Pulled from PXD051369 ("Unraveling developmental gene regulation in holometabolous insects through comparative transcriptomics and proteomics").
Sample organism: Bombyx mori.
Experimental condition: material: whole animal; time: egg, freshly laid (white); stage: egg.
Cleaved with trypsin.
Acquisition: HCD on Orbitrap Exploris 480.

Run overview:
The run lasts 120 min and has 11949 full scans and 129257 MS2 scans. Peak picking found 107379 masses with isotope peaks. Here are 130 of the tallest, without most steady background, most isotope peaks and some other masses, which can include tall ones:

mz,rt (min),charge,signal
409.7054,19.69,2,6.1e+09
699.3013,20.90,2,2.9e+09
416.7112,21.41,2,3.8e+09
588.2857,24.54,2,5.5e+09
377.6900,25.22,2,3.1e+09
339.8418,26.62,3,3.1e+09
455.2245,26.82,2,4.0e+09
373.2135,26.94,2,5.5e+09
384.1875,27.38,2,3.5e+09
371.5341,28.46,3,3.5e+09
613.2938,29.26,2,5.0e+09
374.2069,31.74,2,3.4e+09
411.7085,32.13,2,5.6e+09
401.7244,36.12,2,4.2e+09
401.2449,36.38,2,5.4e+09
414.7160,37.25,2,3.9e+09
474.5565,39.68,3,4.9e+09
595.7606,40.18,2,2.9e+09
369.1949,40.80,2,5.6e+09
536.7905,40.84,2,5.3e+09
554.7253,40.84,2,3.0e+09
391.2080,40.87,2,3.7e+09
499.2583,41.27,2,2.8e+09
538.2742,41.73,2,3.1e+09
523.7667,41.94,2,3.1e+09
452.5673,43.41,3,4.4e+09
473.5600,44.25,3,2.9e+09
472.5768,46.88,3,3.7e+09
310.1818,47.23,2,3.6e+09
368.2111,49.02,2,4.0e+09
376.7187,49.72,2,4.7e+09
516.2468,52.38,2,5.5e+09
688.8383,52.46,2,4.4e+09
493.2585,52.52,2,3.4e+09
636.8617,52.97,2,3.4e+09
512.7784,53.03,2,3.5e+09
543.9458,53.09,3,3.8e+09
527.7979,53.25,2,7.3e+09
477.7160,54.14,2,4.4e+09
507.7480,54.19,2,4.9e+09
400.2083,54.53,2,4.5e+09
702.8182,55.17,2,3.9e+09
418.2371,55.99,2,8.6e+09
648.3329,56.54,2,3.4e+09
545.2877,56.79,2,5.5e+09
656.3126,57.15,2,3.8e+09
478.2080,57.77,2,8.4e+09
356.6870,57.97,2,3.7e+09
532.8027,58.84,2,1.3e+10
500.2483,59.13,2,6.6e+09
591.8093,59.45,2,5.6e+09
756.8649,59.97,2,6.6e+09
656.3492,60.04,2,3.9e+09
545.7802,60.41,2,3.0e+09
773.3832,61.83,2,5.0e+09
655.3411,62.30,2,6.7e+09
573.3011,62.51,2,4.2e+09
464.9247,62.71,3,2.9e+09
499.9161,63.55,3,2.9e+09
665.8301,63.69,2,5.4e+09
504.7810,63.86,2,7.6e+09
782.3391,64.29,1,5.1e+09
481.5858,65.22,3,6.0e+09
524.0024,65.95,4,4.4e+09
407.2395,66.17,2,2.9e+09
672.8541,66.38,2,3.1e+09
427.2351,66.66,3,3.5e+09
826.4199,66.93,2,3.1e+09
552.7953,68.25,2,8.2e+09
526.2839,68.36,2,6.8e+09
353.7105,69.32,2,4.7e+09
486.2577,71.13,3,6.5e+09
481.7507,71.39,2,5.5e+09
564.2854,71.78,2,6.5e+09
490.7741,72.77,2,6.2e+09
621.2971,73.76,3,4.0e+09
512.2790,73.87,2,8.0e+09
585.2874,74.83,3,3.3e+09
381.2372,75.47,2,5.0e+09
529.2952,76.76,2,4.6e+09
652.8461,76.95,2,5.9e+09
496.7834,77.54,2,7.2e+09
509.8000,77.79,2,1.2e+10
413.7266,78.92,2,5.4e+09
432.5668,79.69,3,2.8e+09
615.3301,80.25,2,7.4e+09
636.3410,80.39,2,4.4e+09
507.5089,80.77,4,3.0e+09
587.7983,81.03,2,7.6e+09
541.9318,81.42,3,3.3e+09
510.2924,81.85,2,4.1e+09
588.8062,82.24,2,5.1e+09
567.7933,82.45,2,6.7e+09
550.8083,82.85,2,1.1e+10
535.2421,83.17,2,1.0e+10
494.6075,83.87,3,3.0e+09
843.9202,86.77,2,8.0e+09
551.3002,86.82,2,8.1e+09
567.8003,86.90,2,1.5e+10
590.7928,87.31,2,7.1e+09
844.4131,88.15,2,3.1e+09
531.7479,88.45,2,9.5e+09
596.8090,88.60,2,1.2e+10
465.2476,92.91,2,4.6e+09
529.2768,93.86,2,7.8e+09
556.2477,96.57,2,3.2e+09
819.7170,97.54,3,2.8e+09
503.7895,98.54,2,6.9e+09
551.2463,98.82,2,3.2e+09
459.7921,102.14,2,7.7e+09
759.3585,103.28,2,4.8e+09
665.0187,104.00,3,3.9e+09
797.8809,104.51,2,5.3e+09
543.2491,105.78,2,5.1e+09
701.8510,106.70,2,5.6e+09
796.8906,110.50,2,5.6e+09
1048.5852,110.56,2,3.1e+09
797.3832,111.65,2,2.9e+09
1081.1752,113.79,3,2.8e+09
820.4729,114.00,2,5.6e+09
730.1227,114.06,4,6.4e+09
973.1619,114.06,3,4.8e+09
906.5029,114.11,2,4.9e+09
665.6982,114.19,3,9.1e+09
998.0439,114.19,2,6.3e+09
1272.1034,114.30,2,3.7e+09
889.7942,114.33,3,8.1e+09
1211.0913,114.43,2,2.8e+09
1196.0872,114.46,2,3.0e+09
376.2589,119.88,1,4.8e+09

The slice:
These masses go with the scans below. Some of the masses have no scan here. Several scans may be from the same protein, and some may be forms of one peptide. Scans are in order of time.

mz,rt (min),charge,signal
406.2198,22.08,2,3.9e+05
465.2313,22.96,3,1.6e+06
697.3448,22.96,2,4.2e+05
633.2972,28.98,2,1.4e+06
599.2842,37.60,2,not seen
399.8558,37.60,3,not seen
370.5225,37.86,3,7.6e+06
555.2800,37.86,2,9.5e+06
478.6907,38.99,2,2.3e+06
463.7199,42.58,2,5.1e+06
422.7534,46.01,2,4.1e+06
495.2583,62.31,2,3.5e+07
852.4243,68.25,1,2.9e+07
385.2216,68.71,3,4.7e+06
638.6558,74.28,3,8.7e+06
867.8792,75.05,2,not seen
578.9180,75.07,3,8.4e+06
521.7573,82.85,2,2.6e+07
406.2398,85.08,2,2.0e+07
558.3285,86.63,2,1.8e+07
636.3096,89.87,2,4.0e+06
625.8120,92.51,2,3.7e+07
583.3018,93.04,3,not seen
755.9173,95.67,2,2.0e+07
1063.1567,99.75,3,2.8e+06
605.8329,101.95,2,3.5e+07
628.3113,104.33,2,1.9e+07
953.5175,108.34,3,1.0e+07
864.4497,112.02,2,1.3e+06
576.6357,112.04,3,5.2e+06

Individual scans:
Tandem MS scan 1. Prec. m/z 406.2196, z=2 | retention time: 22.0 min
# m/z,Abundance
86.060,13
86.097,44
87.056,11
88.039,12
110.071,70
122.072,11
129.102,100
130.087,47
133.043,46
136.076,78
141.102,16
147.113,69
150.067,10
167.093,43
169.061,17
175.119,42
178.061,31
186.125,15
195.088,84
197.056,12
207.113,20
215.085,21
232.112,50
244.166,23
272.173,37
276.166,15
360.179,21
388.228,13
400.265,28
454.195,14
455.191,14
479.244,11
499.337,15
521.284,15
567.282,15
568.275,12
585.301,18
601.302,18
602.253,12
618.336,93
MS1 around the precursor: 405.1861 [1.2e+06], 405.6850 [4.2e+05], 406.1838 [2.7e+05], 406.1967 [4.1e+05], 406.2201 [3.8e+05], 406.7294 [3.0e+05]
Interpretation: HTTDLPK
Probability correct: 0.85
From: alpha-glucosidase (A0A8R2AJN7)
Peak assignments:
86.10 immonium L/I
88.04 immonium D
110.07 immonium H
129.10 y1-H2O
130.09 y1-NH3
147.11 y1
244.17 y2
455.19 b4
568.28 b5

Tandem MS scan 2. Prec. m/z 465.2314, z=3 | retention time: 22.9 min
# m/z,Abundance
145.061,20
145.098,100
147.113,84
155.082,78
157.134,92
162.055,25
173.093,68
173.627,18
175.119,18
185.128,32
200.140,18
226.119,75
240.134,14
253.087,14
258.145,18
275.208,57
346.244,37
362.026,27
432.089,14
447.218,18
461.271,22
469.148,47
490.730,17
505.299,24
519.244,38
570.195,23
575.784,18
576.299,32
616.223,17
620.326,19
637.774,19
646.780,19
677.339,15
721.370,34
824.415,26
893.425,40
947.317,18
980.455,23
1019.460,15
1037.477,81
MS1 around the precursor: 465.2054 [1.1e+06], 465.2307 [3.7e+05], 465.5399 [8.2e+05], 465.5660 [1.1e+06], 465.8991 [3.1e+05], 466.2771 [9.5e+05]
Interpretation: ATALGSGDTDTEKK
Probability correct: 0.99
From: TROVE domain-containing protein (A0A8R1WIG7)
Peak assignments:
145.06 int GS
145.10 a2
147.11 y1
155.08 b2-H2O
157.13 int AL-CO
173.09 b2
185.13 int AL
226.12 b3-H2O
240.13 int EK-H2O
258.15 int EK
275.21 y2
447.22 y8++
490.73 y9++
505.30 y4
519.24 y10++
575.78 y11++
620.33 y5
721.37 y6
893.43 y8
980.46 y9
1019.46 y10-H2O
1037.48 y10

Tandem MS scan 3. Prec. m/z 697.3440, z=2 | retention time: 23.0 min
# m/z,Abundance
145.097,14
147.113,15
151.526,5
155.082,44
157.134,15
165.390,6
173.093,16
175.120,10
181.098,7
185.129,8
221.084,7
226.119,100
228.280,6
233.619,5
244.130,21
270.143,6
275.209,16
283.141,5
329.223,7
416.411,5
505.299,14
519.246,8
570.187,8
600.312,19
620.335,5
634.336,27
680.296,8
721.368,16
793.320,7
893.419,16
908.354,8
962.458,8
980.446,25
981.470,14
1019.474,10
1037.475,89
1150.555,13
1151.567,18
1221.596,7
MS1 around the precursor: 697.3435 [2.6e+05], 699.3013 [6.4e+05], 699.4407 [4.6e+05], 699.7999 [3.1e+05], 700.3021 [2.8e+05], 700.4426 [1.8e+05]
The same neutral mass as scan 2, in a different charge state and at about the same time. Shared peaks include scan 2's y2, y4, y5, y6, y8, y9, y10 and y10++.
Interpretation: ATALGSGDTDTEKK
Probability correct: 0.99
From: TROVE domain-containing protein (A0A8R1WIG7)
Peak assignments:
145.10 a2
147.11 y1
155.08 b2-H2O
157.13 int AL-CO
173.09 b2
185.13 int AL
226.12 b3-H2O
244.13 b3
275.21 y2
505.30 y4
519.25 y10++
620.34 y5
721.37 y6
893.42 y8
962.46 y9-H2O
980.45 y9
1019.47 y10-H2O
1037.48 y10
1150.56 y11
1151.57 y11 isotope
1221.60 y12

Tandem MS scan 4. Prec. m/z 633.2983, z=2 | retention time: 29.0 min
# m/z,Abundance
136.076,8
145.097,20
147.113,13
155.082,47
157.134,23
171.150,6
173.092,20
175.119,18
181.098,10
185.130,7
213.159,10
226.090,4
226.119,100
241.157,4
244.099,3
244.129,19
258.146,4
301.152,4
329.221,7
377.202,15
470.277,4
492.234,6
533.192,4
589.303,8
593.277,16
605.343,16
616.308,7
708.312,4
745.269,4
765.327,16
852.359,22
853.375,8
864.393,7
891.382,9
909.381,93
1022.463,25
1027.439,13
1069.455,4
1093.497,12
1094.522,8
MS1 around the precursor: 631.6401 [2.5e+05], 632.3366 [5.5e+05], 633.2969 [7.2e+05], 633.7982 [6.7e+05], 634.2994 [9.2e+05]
Against scan 2, the neutral mass is about 128.09 Da lighter. Recurring here: scan 2's b2 and y1. Shifted by that mass: that scan's y4 to 377.20 (y3 here), y5 to 492.23 (y4 here), y6 to 593.28 (y5 here), y8 to 765.33 (y7 here), y9 to 852.36 (y8 here).
Interpretation: ATALGSGDTDTEK
Probability correct: 0.99
From: TROVE domain-containing protein (A0A8R1WIG7)
Peak assignments:
145.10 a2
147.11 y1
155.08 b2-H2O
157.13 int AL-CO
173.09 b2
185.13 int AL
226.12 b3-H2O
244.13 b3
258.15 y2-H2O
377.20 y3
492.23 y4
593.28 y5
708.31 y6
765.33 y7
852.36 y8
909.38 y9
1022.46 y10
1093.50 y11

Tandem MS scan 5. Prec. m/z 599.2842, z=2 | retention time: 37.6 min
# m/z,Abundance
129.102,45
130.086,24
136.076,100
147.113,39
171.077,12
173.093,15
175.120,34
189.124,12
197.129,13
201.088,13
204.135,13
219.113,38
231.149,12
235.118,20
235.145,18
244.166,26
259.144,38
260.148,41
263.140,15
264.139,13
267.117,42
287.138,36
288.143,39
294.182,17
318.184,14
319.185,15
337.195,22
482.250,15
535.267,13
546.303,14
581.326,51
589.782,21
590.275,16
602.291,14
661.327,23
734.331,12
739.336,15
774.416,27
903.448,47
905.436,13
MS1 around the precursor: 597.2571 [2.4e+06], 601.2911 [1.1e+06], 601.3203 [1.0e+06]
Interpretation: YMELDQKDR
Probability correct: 0.99
From: TROVE domain-containing protein (A0A8R1WIG7)
Peak assignments:
136.08 immonium Y
175.12 y1
267.12 a2
546.30 y4
590.28 p-H2O++
661.33 y5
774.42 y6

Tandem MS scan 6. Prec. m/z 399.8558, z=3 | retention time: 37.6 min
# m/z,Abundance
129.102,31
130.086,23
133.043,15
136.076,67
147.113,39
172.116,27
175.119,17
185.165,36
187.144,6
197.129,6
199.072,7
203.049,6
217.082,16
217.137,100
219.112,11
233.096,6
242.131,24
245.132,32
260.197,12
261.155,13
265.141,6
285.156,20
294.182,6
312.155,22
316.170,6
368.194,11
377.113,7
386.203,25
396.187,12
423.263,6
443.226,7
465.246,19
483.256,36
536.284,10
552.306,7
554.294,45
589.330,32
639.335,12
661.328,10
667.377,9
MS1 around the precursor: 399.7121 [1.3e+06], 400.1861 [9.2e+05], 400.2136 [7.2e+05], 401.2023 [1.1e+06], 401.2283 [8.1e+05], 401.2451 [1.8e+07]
Interpretation: YMELDQKDR
Probability correct: 0.60
From: TROVE domain-containing protein (A0A8R1WIG7), if the peptide is right
Peak assignments:
136.08 immonium Y
175.12 y1
265.14 y4-NH3++
443.23 y7-H2O++
661.33 y5

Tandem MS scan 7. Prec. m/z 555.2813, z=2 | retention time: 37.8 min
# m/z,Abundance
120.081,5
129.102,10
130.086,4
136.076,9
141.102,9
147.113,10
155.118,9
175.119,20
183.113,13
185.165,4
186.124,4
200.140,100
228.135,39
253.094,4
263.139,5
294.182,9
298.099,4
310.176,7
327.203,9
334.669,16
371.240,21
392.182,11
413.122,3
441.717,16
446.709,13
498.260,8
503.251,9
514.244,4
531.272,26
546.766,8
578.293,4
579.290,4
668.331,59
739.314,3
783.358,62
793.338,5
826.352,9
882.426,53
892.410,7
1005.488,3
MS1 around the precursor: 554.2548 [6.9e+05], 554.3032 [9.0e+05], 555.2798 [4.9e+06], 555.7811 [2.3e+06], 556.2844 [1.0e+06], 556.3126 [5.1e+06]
Interpretation: NLVDHC(+57.02)PVR
Probability correct: 0.99
From: TROVE domain-containing protein (A0A8R1WIG7)
Peak assignments:
175.12 y1
200.14 a2
228.14 b2
253.09 int DH
298.10 int HC(+57.02)
310.18 b3-NH3
327.20 b3
334.67 y5++
371.24 y3
392.18 y6++
413.12 int DHC(+57.02)
441.72 y7++
498.26 y8++
514.24 y4-NH3
531.27 y4
546.77 p-NH3++
579.29 b5
668.33 y5
739.31 b6
783.36 y6
882.43 y7

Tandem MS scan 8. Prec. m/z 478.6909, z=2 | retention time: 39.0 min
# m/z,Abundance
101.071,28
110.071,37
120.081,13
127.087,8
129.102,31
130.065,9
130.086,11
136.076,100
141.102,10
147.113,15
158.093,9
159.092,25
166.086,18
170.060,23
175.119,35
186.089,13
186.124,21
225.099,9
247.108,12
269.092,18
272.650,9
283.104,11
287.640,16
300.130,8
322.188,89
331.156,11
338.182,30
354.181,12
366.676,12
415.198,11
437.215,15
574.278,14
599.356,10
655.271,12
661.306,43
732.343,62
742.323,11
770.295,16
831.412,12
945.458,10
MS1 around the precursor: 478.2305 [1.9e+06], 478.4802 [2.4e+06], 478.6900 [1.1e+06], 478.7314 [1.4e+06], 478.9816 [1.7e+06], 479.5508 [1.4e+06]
Interpretation: WDSDDYR
Probability correct: 0.95
From: Zinc finger CHCC-type domain-containing protein (A0A8R2AV45)
Peak assignments:
136.08 immonium Y
158.09 y1-NH3
159.09 immonium W
175.12 y1
338.18 y2
655.27 y5
770.30 y6

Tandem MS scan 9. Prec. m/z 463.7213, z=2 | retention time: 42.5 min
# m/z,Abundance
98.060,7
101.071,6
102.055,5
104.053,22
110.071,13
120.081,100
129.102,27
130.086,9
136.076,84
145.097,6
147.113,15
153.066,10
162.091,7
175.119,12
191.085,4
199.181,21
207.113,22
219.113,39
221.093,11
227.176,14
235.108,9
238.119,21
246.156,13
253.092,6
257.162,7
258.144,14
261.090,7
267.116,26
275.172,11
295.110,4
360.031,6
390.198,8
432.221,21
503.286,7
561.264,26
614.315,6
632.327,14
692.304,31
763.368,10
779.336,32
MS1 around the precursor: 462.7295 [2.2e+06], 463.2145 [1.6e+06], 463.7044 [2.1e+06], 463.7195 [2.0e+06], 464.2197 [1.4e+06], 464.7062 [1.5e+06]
Compared with scan 5, the neutral mass is about 271.13 Da lighter. Moved by the same mass: that scan's y4 to 275.17 (y2 here), y5 to 390.20 (y3 here), y6 to 503.29 (y4 here).
Interpretation: YMELDQK
Probability correct: 0.90
From: TROVE domain-containing protein (A0A8R1WIG7)
Peak assignments:
101.07 immonium Q
102.06 immonium E
104.05 immonium M
129.10 y1-H2O
130.09 y1-NH3
136.08 immonium Y
147.11 y1
257.16 y2-H2O
258.14 y2-NH3
267.12 a2
275.17 y2
295.11 b2
390.20 y3
503.29 y4
614.32 y5-H2O
632.33 y5
763.37 y6
Likely co-fragmented peptide: FSMEGEAR/2 at m/z 463.71, with y1 175.12, b2 235.11, y2 246.16, y4 432.22, y5 561.26, y6 692.30, y7 779.34

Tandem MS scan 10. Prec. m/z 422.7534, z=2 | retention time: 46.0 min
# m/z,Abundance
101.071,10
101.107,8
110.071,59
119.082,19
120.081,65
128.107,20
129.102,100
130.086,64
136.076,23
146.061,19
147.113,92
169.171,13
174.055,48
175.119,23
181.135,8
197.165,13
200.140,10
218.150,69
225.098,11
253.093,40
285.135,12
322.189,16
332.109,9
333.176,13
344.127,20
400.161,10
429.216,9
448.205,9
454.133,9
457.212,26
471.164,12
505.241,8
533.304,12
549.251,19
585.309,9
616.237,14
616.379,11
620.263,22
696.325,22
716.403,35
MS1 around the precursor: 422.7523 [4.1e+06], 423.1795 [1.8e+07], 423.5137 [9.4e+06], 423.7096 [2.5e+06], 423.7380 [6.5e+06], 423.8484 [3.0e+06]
Interpretation: KPMDLIK
Probability correct: 0.98
From: TROVE domain-containing protein (A0A8R1WIG7)
Peak assignments:
101.11 a1
129.10 y1-H2O
130.09 y1-NH3
147.11 y1
344.13 int PMD
457.21 int PMDL
585.31 b5
716.40 y6

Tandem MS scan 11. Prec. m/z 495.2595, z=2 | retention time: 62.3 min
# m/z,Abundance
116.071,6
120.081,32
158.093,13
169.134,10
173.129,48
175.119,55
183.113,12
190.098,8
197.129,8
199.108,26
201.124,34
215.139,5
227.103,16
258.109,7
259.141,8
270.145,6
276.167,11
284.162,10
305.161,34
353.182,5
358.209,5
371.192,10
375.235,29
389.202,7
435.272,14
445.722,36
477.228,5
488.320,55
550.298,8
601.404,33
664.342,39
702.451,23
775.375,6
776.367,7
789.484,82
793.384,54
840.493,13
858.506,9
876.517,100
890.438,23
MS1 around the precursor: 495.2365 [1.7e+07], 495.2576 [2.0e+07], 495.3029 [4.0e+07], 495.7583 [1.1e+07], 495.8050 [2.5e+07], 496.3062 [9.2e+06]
Interpretation: VPENDFLR
Probability correct: 0.90
From: TROVE domain-containing protein (A0A8R1WIG7)
Peak assignments:
120.08 immonium F
158.09 y1-NH3
169.13 a2
175.12 y1
197.13 b2
435.27 y3
445.72 y7++
550.30 y4
664.34 y5
775.38 y6-H2O
793.38 y6
890.44 y7
Likely co-fragmented peptide: ISSTLIVTR/2 at m/z 495.30, with b2 201.12, y2 276.17, y3 375.24, b4 389.20, y4 488.32, y5 601.40, y6 702.45, y7 789.48, y8 876.52

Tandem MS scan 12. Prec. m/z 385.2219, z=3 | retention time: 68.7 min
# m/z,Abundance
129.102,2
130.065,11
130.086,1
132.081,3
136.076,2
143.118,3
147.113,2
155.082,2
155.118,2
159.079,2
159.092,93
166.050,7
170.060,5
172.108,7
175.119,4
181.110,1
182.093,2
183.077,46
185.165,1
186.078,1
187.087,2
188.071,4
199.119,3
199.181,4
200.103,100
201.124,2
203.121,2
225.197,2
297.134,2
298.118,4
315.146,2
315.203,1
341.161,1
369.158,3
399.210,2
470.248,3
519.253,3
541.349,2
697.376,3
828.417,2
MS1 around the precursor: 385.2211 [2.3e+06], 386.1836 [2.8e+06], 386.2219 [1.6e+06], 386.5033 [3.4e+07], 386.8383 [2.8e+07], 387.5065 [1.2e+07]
Interpretation: LIVMNLASHR
Probability correct: 0.90
From: TROVE domain-containing protein (A0A8R1WIG7)
Peak assignments:
175.12 y1
199.18 a2
399.21 y3
470.25 y4
697.38 y6
828.42 y7

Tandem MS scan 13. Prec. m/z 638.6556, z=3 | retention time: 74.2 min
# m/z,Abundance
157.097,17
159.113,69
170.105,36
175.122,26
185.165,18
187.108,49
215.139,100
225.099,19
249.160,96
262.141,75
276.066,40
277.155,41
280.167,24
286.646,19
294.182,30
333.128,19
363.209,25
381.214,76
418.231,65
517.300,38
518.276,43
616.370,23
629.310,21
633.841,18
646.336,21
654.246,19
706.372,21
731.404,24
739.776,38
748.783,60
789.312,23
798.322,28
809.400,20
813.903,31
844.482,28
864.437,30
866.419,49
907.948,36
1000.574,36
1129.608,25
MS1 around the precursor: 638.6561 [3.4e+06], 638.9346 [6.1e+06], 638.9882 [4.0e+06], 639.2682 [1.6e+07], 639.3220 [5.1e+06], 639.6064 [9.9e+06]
Interpretation: VSTTDGSHEGVLDVVGVDK
Probability correct: 0.99
From: TROVE domain-containing protein (A0A8R1WIG7)
Peak assignments:
159.11 a2
187.11 b2
262.14 y2
418.23 y4
517.30 y5
616.37 y6
633.84 y12++
731.40 y7
813.90 y16++
844.48 y8
864.44 y17++
907.95 y18++
1000.57 y10
1129.61 y11

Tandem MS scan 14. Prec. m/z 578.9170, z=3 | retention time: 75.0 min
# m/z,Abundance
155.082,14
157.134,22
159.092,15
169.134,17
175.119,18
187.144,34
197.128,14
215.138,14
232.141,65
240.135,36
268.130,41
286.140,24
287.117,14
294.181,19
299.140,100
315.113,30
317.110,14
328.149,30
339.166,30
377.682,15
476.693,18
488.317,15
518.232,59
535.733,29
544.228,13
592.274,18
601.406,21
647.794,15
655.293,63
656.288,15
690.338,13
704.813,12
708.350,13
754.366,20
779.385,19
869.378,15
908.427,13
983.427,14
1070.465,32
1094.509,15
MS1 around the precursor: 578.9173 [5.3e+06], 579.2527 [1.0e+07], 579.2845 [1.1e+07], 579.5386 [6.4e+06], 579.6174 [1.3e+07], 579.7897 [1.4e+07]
Interpretation: YYPGC(+57.02)WEAHNYFK
Probability correct: 0.99
From: TROVE domain-containing protein (A0A8R1WIG7)
Peak assignments:
159.09 immonium W
294.18 y2
299.14 a2
315.11 int PGC(+57.02)
656.29 y10++
704.81 y11++
708.35 y5
779.39 y6
908.43 y7
1094.51 y8

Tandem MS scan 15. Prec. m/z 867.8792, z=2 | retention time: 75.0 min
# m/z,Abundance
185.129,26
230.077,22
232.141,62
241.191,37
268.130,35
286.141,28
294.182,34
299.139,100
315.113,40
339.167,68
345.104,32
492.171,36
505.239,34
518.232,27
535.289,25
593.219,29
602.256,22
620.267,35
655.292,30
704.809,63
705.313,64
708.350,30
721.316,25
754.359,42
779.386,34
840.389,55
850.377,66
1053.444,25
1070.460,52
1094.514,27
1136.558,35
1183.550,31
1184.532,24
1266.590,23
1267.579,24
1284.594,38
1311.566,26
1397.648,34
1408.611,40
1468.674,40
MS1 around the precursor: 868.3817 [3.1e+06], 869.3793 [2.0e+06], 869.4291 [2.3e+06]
The same neutral mass as scan 14, at another charge and at about the same time. The peaks in common include that scan's y2, y5, y6, y8 and y11++.
Interpretation: YYPGC(+57.02)WEAHNYFK
Probability correct: 0.90
From: TROVE domain-containing protein (A0A8R1WIG7)
Peak assignments:
294.18 y2
299.14 a2
315.11 int PGC(+57.02)
704.81 y11++
705.31 y11++ isotope
708.35 y5
779.39 y6
1094.51 y8
1311.57 y10
1408.61 y11

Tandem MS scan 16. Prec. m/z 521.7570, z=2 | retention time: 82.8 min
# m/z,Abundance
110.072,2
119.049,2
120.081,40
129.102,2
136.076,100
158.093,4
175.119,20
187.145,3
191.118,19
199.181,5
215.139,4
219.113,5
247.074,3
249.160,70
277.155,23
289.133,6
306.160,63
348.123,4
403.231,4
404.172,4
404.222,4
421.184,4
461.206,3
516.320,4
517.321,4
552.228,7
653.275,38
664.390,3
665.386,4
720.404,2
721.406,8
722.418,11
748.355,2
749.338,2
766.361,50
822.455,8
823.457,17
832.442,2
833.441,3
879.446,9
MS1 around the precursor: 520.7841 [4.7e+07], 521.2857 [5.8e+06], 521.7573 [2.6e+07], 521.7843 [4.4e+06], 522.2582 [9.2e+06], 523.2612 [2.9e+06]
Interpretation: YLITMDMR
Probability correct: 0.99
From: TROVE domain-containing protein (A0A8R1WIG7)
Peak assignments:
136.08 immonium Y
158.09 y1-NH3
175.12 y1
187.15 int IT-CO
215.14 int IT
247.07 int MD
249.16 a2
277.16 b2
289.13 y2-NH3
306.16 y2
348.12 int TMD
421.18 y3
461.21 int ITMD
552.23 y4
653.28 y5
748.36 y6-H2O
749.34 y6-NH3
766.36 y6
879.45 y7

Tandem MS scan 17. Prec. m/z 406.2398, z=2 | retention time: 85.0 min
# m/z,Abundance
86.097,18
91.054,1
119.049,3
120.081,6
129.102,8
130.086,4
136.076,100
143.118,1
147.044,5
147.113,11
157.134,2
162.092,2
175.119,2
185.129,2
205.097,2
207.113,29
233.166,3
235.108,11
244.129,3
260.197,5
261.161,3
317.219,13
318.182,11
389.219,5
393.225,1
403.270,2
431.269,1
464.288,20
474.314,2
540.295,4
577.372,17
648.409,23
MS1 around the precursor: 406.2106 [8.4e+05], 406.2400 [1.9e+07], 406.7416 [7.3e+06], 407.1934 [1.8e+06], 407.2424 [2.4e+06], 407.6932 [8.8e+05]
Interpretation: YAIFGLK
Probability correct: 0.99
From: TROVE domain-containing protein (A0A8R1WIG7)
Peak assignments:
86.10 immonium L/I
120.08 immonium F
129.10 y1-H2O
130.09 y1-NH3
136.08 immonium Y
147.11 y1
157.13 int AI-CO
185.13 int AI
205.10 int FG
207.11 a2
233.17 int IF-CO
235.11 b2
260.20 y2
261.16 int IF
317.22 y3
318.18 int IFG
389.22 int AIFG
431.27 int IFGL
464.29 y4
577.37 y5
648.41 y6

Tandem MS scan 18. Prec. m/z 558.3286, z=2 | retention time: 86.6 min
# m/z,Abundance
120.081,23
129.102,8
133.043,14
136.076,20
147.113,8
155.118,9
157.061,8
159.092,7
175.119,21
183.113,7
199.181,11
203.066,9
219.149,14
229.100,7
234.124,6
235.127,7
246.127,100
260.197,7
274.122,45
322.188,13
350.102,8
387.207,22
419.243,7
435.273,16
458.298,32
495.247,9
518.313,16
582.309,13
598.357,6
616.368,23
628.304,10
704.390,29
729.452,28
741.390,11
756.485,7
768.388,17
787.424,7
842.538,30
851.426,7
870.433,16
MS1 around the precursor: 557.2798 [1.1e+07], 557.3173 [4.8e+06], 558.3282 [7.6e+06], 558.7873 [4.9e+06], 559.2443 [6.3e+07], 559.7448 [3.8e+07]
Interpretation: C(+57.02)LLLGTPTIK
Probability correct: 0.99
From: TROVE domain-containing protein (A0A8R1WIG7)
Peak assignments:
129.10 y1-H2O
133.04 a1
147.11 y1
246.13 a2
260.20 y2
274.12 b2
387.21 b3
458.30 y4
598.36 y6-H2O
616.37 y6
729.45 y7
842.54 y8
Likely co-fragmented peptide: SDM(+15.99)WM(+15.99)IFR/2 at m/z 559.24, with y1 175.12, b2 203.07, y2 322.19, b3 350.10, y3 435.27, y4 582.31, y5 768.39

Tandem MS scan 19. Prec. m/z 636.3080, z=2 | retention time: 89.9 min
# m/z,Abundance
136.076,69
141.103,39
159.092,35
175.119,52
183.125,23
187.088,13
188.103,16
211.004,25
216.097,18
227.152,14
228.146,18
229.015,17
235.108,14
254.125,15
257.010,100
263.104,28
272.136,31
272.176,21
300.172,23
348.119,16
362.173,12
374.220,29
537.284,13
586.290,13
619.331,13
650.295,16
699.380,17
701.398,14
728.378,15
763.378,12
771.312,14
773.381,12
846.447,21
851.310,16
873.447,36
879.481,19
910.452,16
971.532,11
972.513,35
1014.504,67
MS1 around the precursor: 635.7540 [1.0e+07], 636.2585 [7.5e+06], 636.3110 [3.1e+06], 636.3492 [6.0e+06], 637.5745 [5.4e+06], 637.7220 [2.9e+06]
Interpretation: FDVFINM(+15.99)VDR
Probability correct: 0.99
From: TROVE domain-containing protein (A0A8R1WIG7)
Peak assignments:
175.12 y1
235.11 a2
263.10 b2
272.14 y2-H2O
362.17 b3
650.30 y5
699.38 y6-CH4SO
763.38 y6
846.45 y7-CH4SO
910.45 y7

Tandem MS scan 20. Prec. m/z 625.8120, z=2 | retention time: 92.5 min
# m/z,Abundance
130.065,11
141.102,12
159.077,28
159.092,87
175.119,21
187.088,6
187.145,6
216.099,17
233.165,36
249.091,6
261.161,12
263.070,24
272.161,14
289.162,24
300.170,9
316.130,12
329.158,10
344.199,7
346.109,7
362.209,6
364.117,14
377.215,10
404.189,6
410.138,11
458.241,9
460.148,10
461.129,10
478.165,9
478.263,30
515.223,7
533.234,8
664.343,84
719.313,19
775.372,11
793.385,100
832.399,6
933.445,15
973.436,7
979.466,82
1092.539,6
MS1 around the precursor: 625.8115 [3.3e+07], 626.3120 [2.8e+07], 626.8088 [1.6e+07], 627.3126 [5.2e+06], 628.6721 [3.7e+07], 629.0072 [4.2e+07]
Interpretation: TGLWEWTTTR
Probability correct: 0.99
From: TROVE domain-containing protein (A0A8R1WIG7)
Peak assignments:
159.08 b2
159.09 immonium W
175.12 y1
272.16 b3
300.17 int LW
316.13 int WE
377.22 y3
458.24 b4
478.26 y4
664.34 y5
775.37 y6-H2O
793.39 y6
979.47 y7

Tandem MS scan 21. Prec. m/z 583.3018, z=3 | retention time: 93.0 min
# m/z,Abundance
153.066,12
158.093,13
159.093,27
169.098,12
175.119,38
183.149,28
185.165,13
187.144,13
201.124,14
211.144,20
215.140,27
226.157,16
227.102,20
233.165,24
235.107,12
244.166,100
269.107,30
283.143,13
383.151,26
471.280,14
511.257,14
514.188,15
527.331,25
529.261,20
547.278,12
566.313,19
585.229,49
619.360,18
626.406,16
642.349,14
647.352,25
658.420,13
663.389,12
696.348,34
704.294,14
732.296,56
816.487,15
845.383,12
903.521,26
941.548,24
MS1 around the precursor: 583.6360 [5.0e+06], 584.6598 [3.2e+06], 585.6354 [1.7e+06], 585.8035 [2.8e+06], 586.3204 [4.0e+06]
Interpretation: MHNMAFLSGTSTLIPK
Probability correct: 0.99
From: TROVE domain-containing protein (A0A8R1WIG7)
Peak assignments:
226.16 y2-H2O
244.17 y2
269.11 b2
383.15 b3
514.19 b4
585.23 b5
658.42 y6
732.30 b6
816.49 y8
845.38 b7
903.52 y9

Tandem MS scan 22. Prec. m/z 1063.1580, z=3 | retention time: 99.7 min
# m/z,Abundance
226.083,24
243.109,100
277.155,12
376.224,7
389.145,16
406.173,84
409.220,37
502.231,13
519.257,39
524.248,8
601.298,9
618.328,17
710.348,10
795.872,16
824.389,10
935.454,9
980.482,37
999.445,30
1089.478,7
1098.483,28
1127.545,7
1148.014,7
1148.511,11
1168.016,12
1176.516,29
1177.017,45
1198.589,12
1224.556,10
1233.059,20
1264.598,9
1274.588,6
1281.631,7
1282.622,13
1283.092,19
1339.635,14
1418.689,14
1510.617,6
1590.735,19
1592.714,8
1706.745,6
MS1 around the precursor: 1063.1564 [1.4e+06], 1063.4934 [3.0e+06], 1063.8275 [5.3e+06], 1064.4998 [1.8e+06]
Interpretation: no reliable match

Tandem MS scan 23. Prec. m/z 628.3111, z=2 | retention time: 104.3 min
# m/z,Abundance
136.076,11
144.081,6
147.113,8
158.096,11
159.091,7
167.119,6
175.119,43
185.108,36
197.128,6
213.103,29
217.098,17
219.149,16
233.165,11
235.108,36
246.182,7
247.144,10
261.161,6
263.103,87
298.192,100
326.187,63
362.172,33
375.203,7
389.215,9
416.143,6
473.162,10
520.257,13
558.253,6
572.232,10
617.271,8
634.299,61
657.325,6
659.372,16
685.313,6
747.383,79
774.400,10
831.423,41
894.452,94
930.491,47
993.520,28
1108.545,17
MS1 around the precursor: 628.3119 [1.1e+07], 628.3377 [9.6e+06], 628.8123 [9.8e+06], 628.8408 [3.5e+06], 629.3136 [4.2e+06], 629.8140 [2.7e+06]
Against scan 19, this peptide measures about 15.99 Da lighter. The peaks in common include scan 19's b2, b3 and y1. Moved by the same mass: that scan's y5 to 634.30, y6 to 747.38, y7 to 894.45.
Interpretation: FDVFINMVDR
Probability correct: 0.99
From: TROVE domain-containing protein (A0A8R1WIG7)
Peak assignments:
175.12 y1
219.15 int VF-CO
233.17 int FI-CO
235.11 a2
247.14 int VF
261.16 int FI
263.10 b2
362.17 b3
375.20 int FIN
389.22 y3
520.26 y4
617.27 y5-NH3
634.30 y5
747.38 y6
894.45 y7
993.52 y8
1108.55 y9

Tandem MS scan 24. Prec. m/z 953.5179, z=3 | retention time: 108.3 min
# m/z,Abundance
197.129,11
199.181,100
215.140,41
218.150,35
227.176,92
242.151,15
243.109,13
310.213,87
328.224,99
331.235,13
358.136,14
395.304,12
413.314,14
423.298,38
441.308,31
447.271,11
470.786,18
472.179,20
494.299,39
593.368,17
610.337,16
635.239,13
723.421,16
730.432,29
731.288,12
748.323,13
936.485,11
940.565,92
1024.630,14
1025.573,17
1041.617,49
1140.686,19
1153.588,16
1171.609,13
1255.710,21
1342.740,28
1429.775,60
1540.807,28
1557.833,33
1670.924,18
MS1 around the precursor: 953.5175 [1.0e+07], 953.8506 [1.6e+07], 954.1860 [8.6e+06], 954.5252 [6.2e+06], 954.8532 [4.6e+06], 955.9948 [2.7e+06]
Interpretation: LLTLLNNQDYIQSSDVTPLHVYIAK
Probability correct: 0.99
From: TROVE domain-containing protein (A0A8R1WIG7)
Peak assignments:
197.13 int LT-H2O
199.18 a2
215.14 int LT
218.15 y2
227.18 b2
242.15 int IQ
243.11 int NQ
310.21 b3-H2O
328.22 b3
331.24 y3
358.14 int NQD
413.31 a4
423.30 b4-H2O
441.31 b4
447.27 int PLHV
470.79 y8++
472.18 int NNQD
494.30 y4
593.37 y5
610.34 int PLHVY
723.42 int PLHVYI
730.43 y6
940.57 y8
1025.57 b9
1041.62 y9
1140.69 y10
1171.61 b10-NH3
1255.71 y11
1342.74 y12
1429.78 b12
1540.81 y14-NH3
1557.83 y14
1670.92 y15

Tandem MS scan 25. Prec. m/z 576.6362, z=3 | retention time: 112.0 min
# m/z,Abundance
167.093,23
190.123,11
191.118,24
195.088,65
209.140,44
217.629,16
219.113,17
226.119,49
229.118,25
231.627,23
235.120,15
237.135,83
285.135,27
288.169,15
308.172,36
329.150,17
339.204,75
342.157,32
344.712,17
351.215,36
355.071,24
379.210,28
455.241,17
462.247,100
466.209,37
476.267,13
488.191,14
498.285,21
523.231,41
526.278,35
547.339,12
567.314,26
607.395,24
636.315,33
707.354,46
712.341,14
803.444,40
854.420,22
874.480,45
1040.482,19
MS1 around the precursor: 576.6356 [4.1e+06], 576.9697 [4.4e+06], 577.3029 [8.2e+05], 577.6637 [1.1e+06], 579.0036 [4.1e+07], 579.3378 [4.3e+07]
Interpretation: HVPQLIDAFALGHFY
Probability correct: 0.99
From: TROVE domain-containing protein (A0A8R1WIG7)
Peak assignments:
167.09 int GH-CO
191.12 int AF-CO
195.09 int GH
209.14 a2
219.11 int AF
226.12 int PQ
229.12 int ID
231.63 b4++
237.14 b2
285.14 int HF
288.17 b5++
308.17 int LGH
329.15 y2
339.20 int PQL
342.16 int GHF
344.71 b6++
379.21 int ALGH
455.24 int LGHF
462.25 b4
466.21 y3
523.23 y4
567.31 int PQLID
636.32 y5
707.35 y6
803.44 b7
854.42 y7
874.48 b8
1040.48 y9

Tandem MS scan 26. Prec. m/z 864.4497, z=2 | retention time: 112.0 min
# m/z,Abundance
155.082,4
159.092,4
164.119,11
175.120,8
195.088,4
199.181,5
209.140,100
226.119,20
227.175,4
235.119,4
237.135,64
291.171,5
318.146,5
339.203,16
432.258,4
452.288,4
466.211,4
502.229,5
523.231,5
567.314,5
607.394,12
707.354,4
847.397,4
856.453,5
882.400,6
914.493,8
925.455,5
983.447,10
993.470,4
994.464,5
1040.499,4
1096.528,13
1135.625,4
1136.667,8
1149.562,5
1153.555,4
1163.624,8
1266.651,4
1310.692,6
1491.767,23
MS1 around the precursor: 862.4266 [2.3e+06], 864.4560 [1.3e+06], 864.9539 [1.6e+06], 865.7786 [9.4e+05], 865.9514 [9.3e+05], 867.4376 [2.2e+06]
The same neutral mass as scan 25, at another charge and at about the same time. The peaks in common include that scan's b2, y3, y4, y6 and y9.
Interpretation: HVPQLIDAFALGHFY
Probability correct: 0.99
From: TROVE domain-containing protein (A0A8R1WIG7)
Peak assignments:
195.09 int GH
199.18 int LI-CO
209.14 a2
226.12 int PQ
227.18 int LI
237.14 b2
339.20 int PQL
452.29 int PQLI
466.21 y3
523.23 y4
567.31 int PQLID
707.35 y6
925.46 y8
1040.50 y9
1153.56 y10
1266.65 y11
1491.77 y13

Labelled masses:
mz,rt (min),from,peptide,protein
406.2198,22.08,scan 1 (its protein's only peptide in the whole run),HTTDLPK,alpha-glucosidase (A0A8R2AJN7) (rests on one peptide)
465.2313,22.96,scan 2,ATALGSGDTDTEKK,TROVE domain-containing protein (A0A8R1WIG7)
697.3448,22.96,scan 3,ATALGSGDTDTEKK,TROVE domain-containing protein (A0A8R1WIG7)
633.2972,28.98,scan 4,ATALGSGDTDTEK,TROVE domain-containing protein (A0A8R1WIG7)
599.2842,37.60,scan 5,YMELDQKDR,TROVE domain-containing protein (A0A8R1WIG7)
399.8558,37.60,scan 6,YMELDQKDR (uncertain),"TROVE domain-containing protein (A0A8R1WIG7), if the peptide is right"
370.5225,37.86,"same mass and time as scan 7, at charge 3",NLVDHC(+57.02)PVR,TROVE domain-containing protein (A0A8R1WIG7)
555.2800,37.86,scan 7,NLVDHC(+57.02)PVR,TROVE domain-containing protein (A0A8R1WIG7)
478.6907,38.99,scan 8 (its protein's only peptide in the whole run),WDSDDYR,Zinc finger CHCC-type domain-containing protein (A0A8R2AV45) (rests on one peptide)
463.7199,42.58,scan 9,YMELDQK,TROVE domain-containing protein (A0A8R1WIG7)
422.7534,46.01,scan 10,KPMDLIK,TROVE domain-containing protein (A0A8R1WIG7)
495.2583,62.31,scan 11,VPENDFLR,TROVE domain-containing protein (A0A8R1WIG7)
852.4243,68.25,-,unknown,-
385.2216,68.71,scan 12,LIVMNLASHR,TROVE domain-containing protein (A0A8R1WIG7)
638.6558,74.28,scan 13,VSTTDGSHEGVLDVVGVDK,TROVE domain-containing protein (A0A8R1WIG7)
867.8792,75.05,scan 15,YYPGC(+57.02)WEAHNYFK,TROVE domain-containing protein (A0A8R1WIG7)
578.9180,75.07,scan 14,YYPGC(+57.02)WEAHNYFK,TROVE domain-containing protein (A0A8R1WIG7)
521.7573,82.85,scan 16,YLITMDMR,TROVE domain-containing protein (A0A8R1WIG7)
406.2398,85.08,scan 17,YAIFGLK,TROVE domain-containing protein (A0A8R1WIG7)
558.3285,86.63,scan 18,C(+57.02)LLLGTPTIK,TROVE domain-containing protein (A0A8R1WIG7)
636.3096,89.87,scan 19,FDVFINM(+15.99)VDR,TROVE domain-containing protein (A0A8R1WIG7)
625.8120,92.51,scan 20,TGLWEWTTTR,TROVE domain-containing protein (A0A8R1WIG7)
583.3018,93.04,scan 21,MHNMAFLSGTSTLIPK,TROVE domain-containing protein (A0A8R1WIG7)
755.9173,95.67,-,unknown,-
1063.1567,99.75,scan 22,unknown,-
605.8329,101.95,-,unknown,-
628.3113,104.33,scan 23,FDVFINMVDR,TROVE domain-containing protein (A0A8R1WIG7)
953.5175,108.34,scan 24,LLTLLNNQDYIQSSDVTPLHVYIAK,TROVE domain-containing protein (A0A8R1WIG7)
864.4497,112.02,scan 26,HVPQLIDAFALGHFY,TROVE domain-containing protein (A0A8R1WIG7)
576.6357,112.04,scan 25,HVPQLIDAFALGHFY,TROVE domain-containing protein (A0A8R1WIG7)

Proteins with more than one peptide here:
- Scans 2, 3, 4, 5, 7, 9, 10, 11, 12, 13, 14, 15, 16, 17, 18, 19, 20, 21, 23, 24, 25 and 26: 18 peptides of TROVE domain-containing protein (A0A8R1WIG7). These scans cover residues 29-41, 87-96, 143-149, 173-180, 186-192, 270-310, 345-354, 395-402, 428-441, 529-538, 542-550, 568-576 and 592-635 of its 635 residues. Scan 6 may belong here too.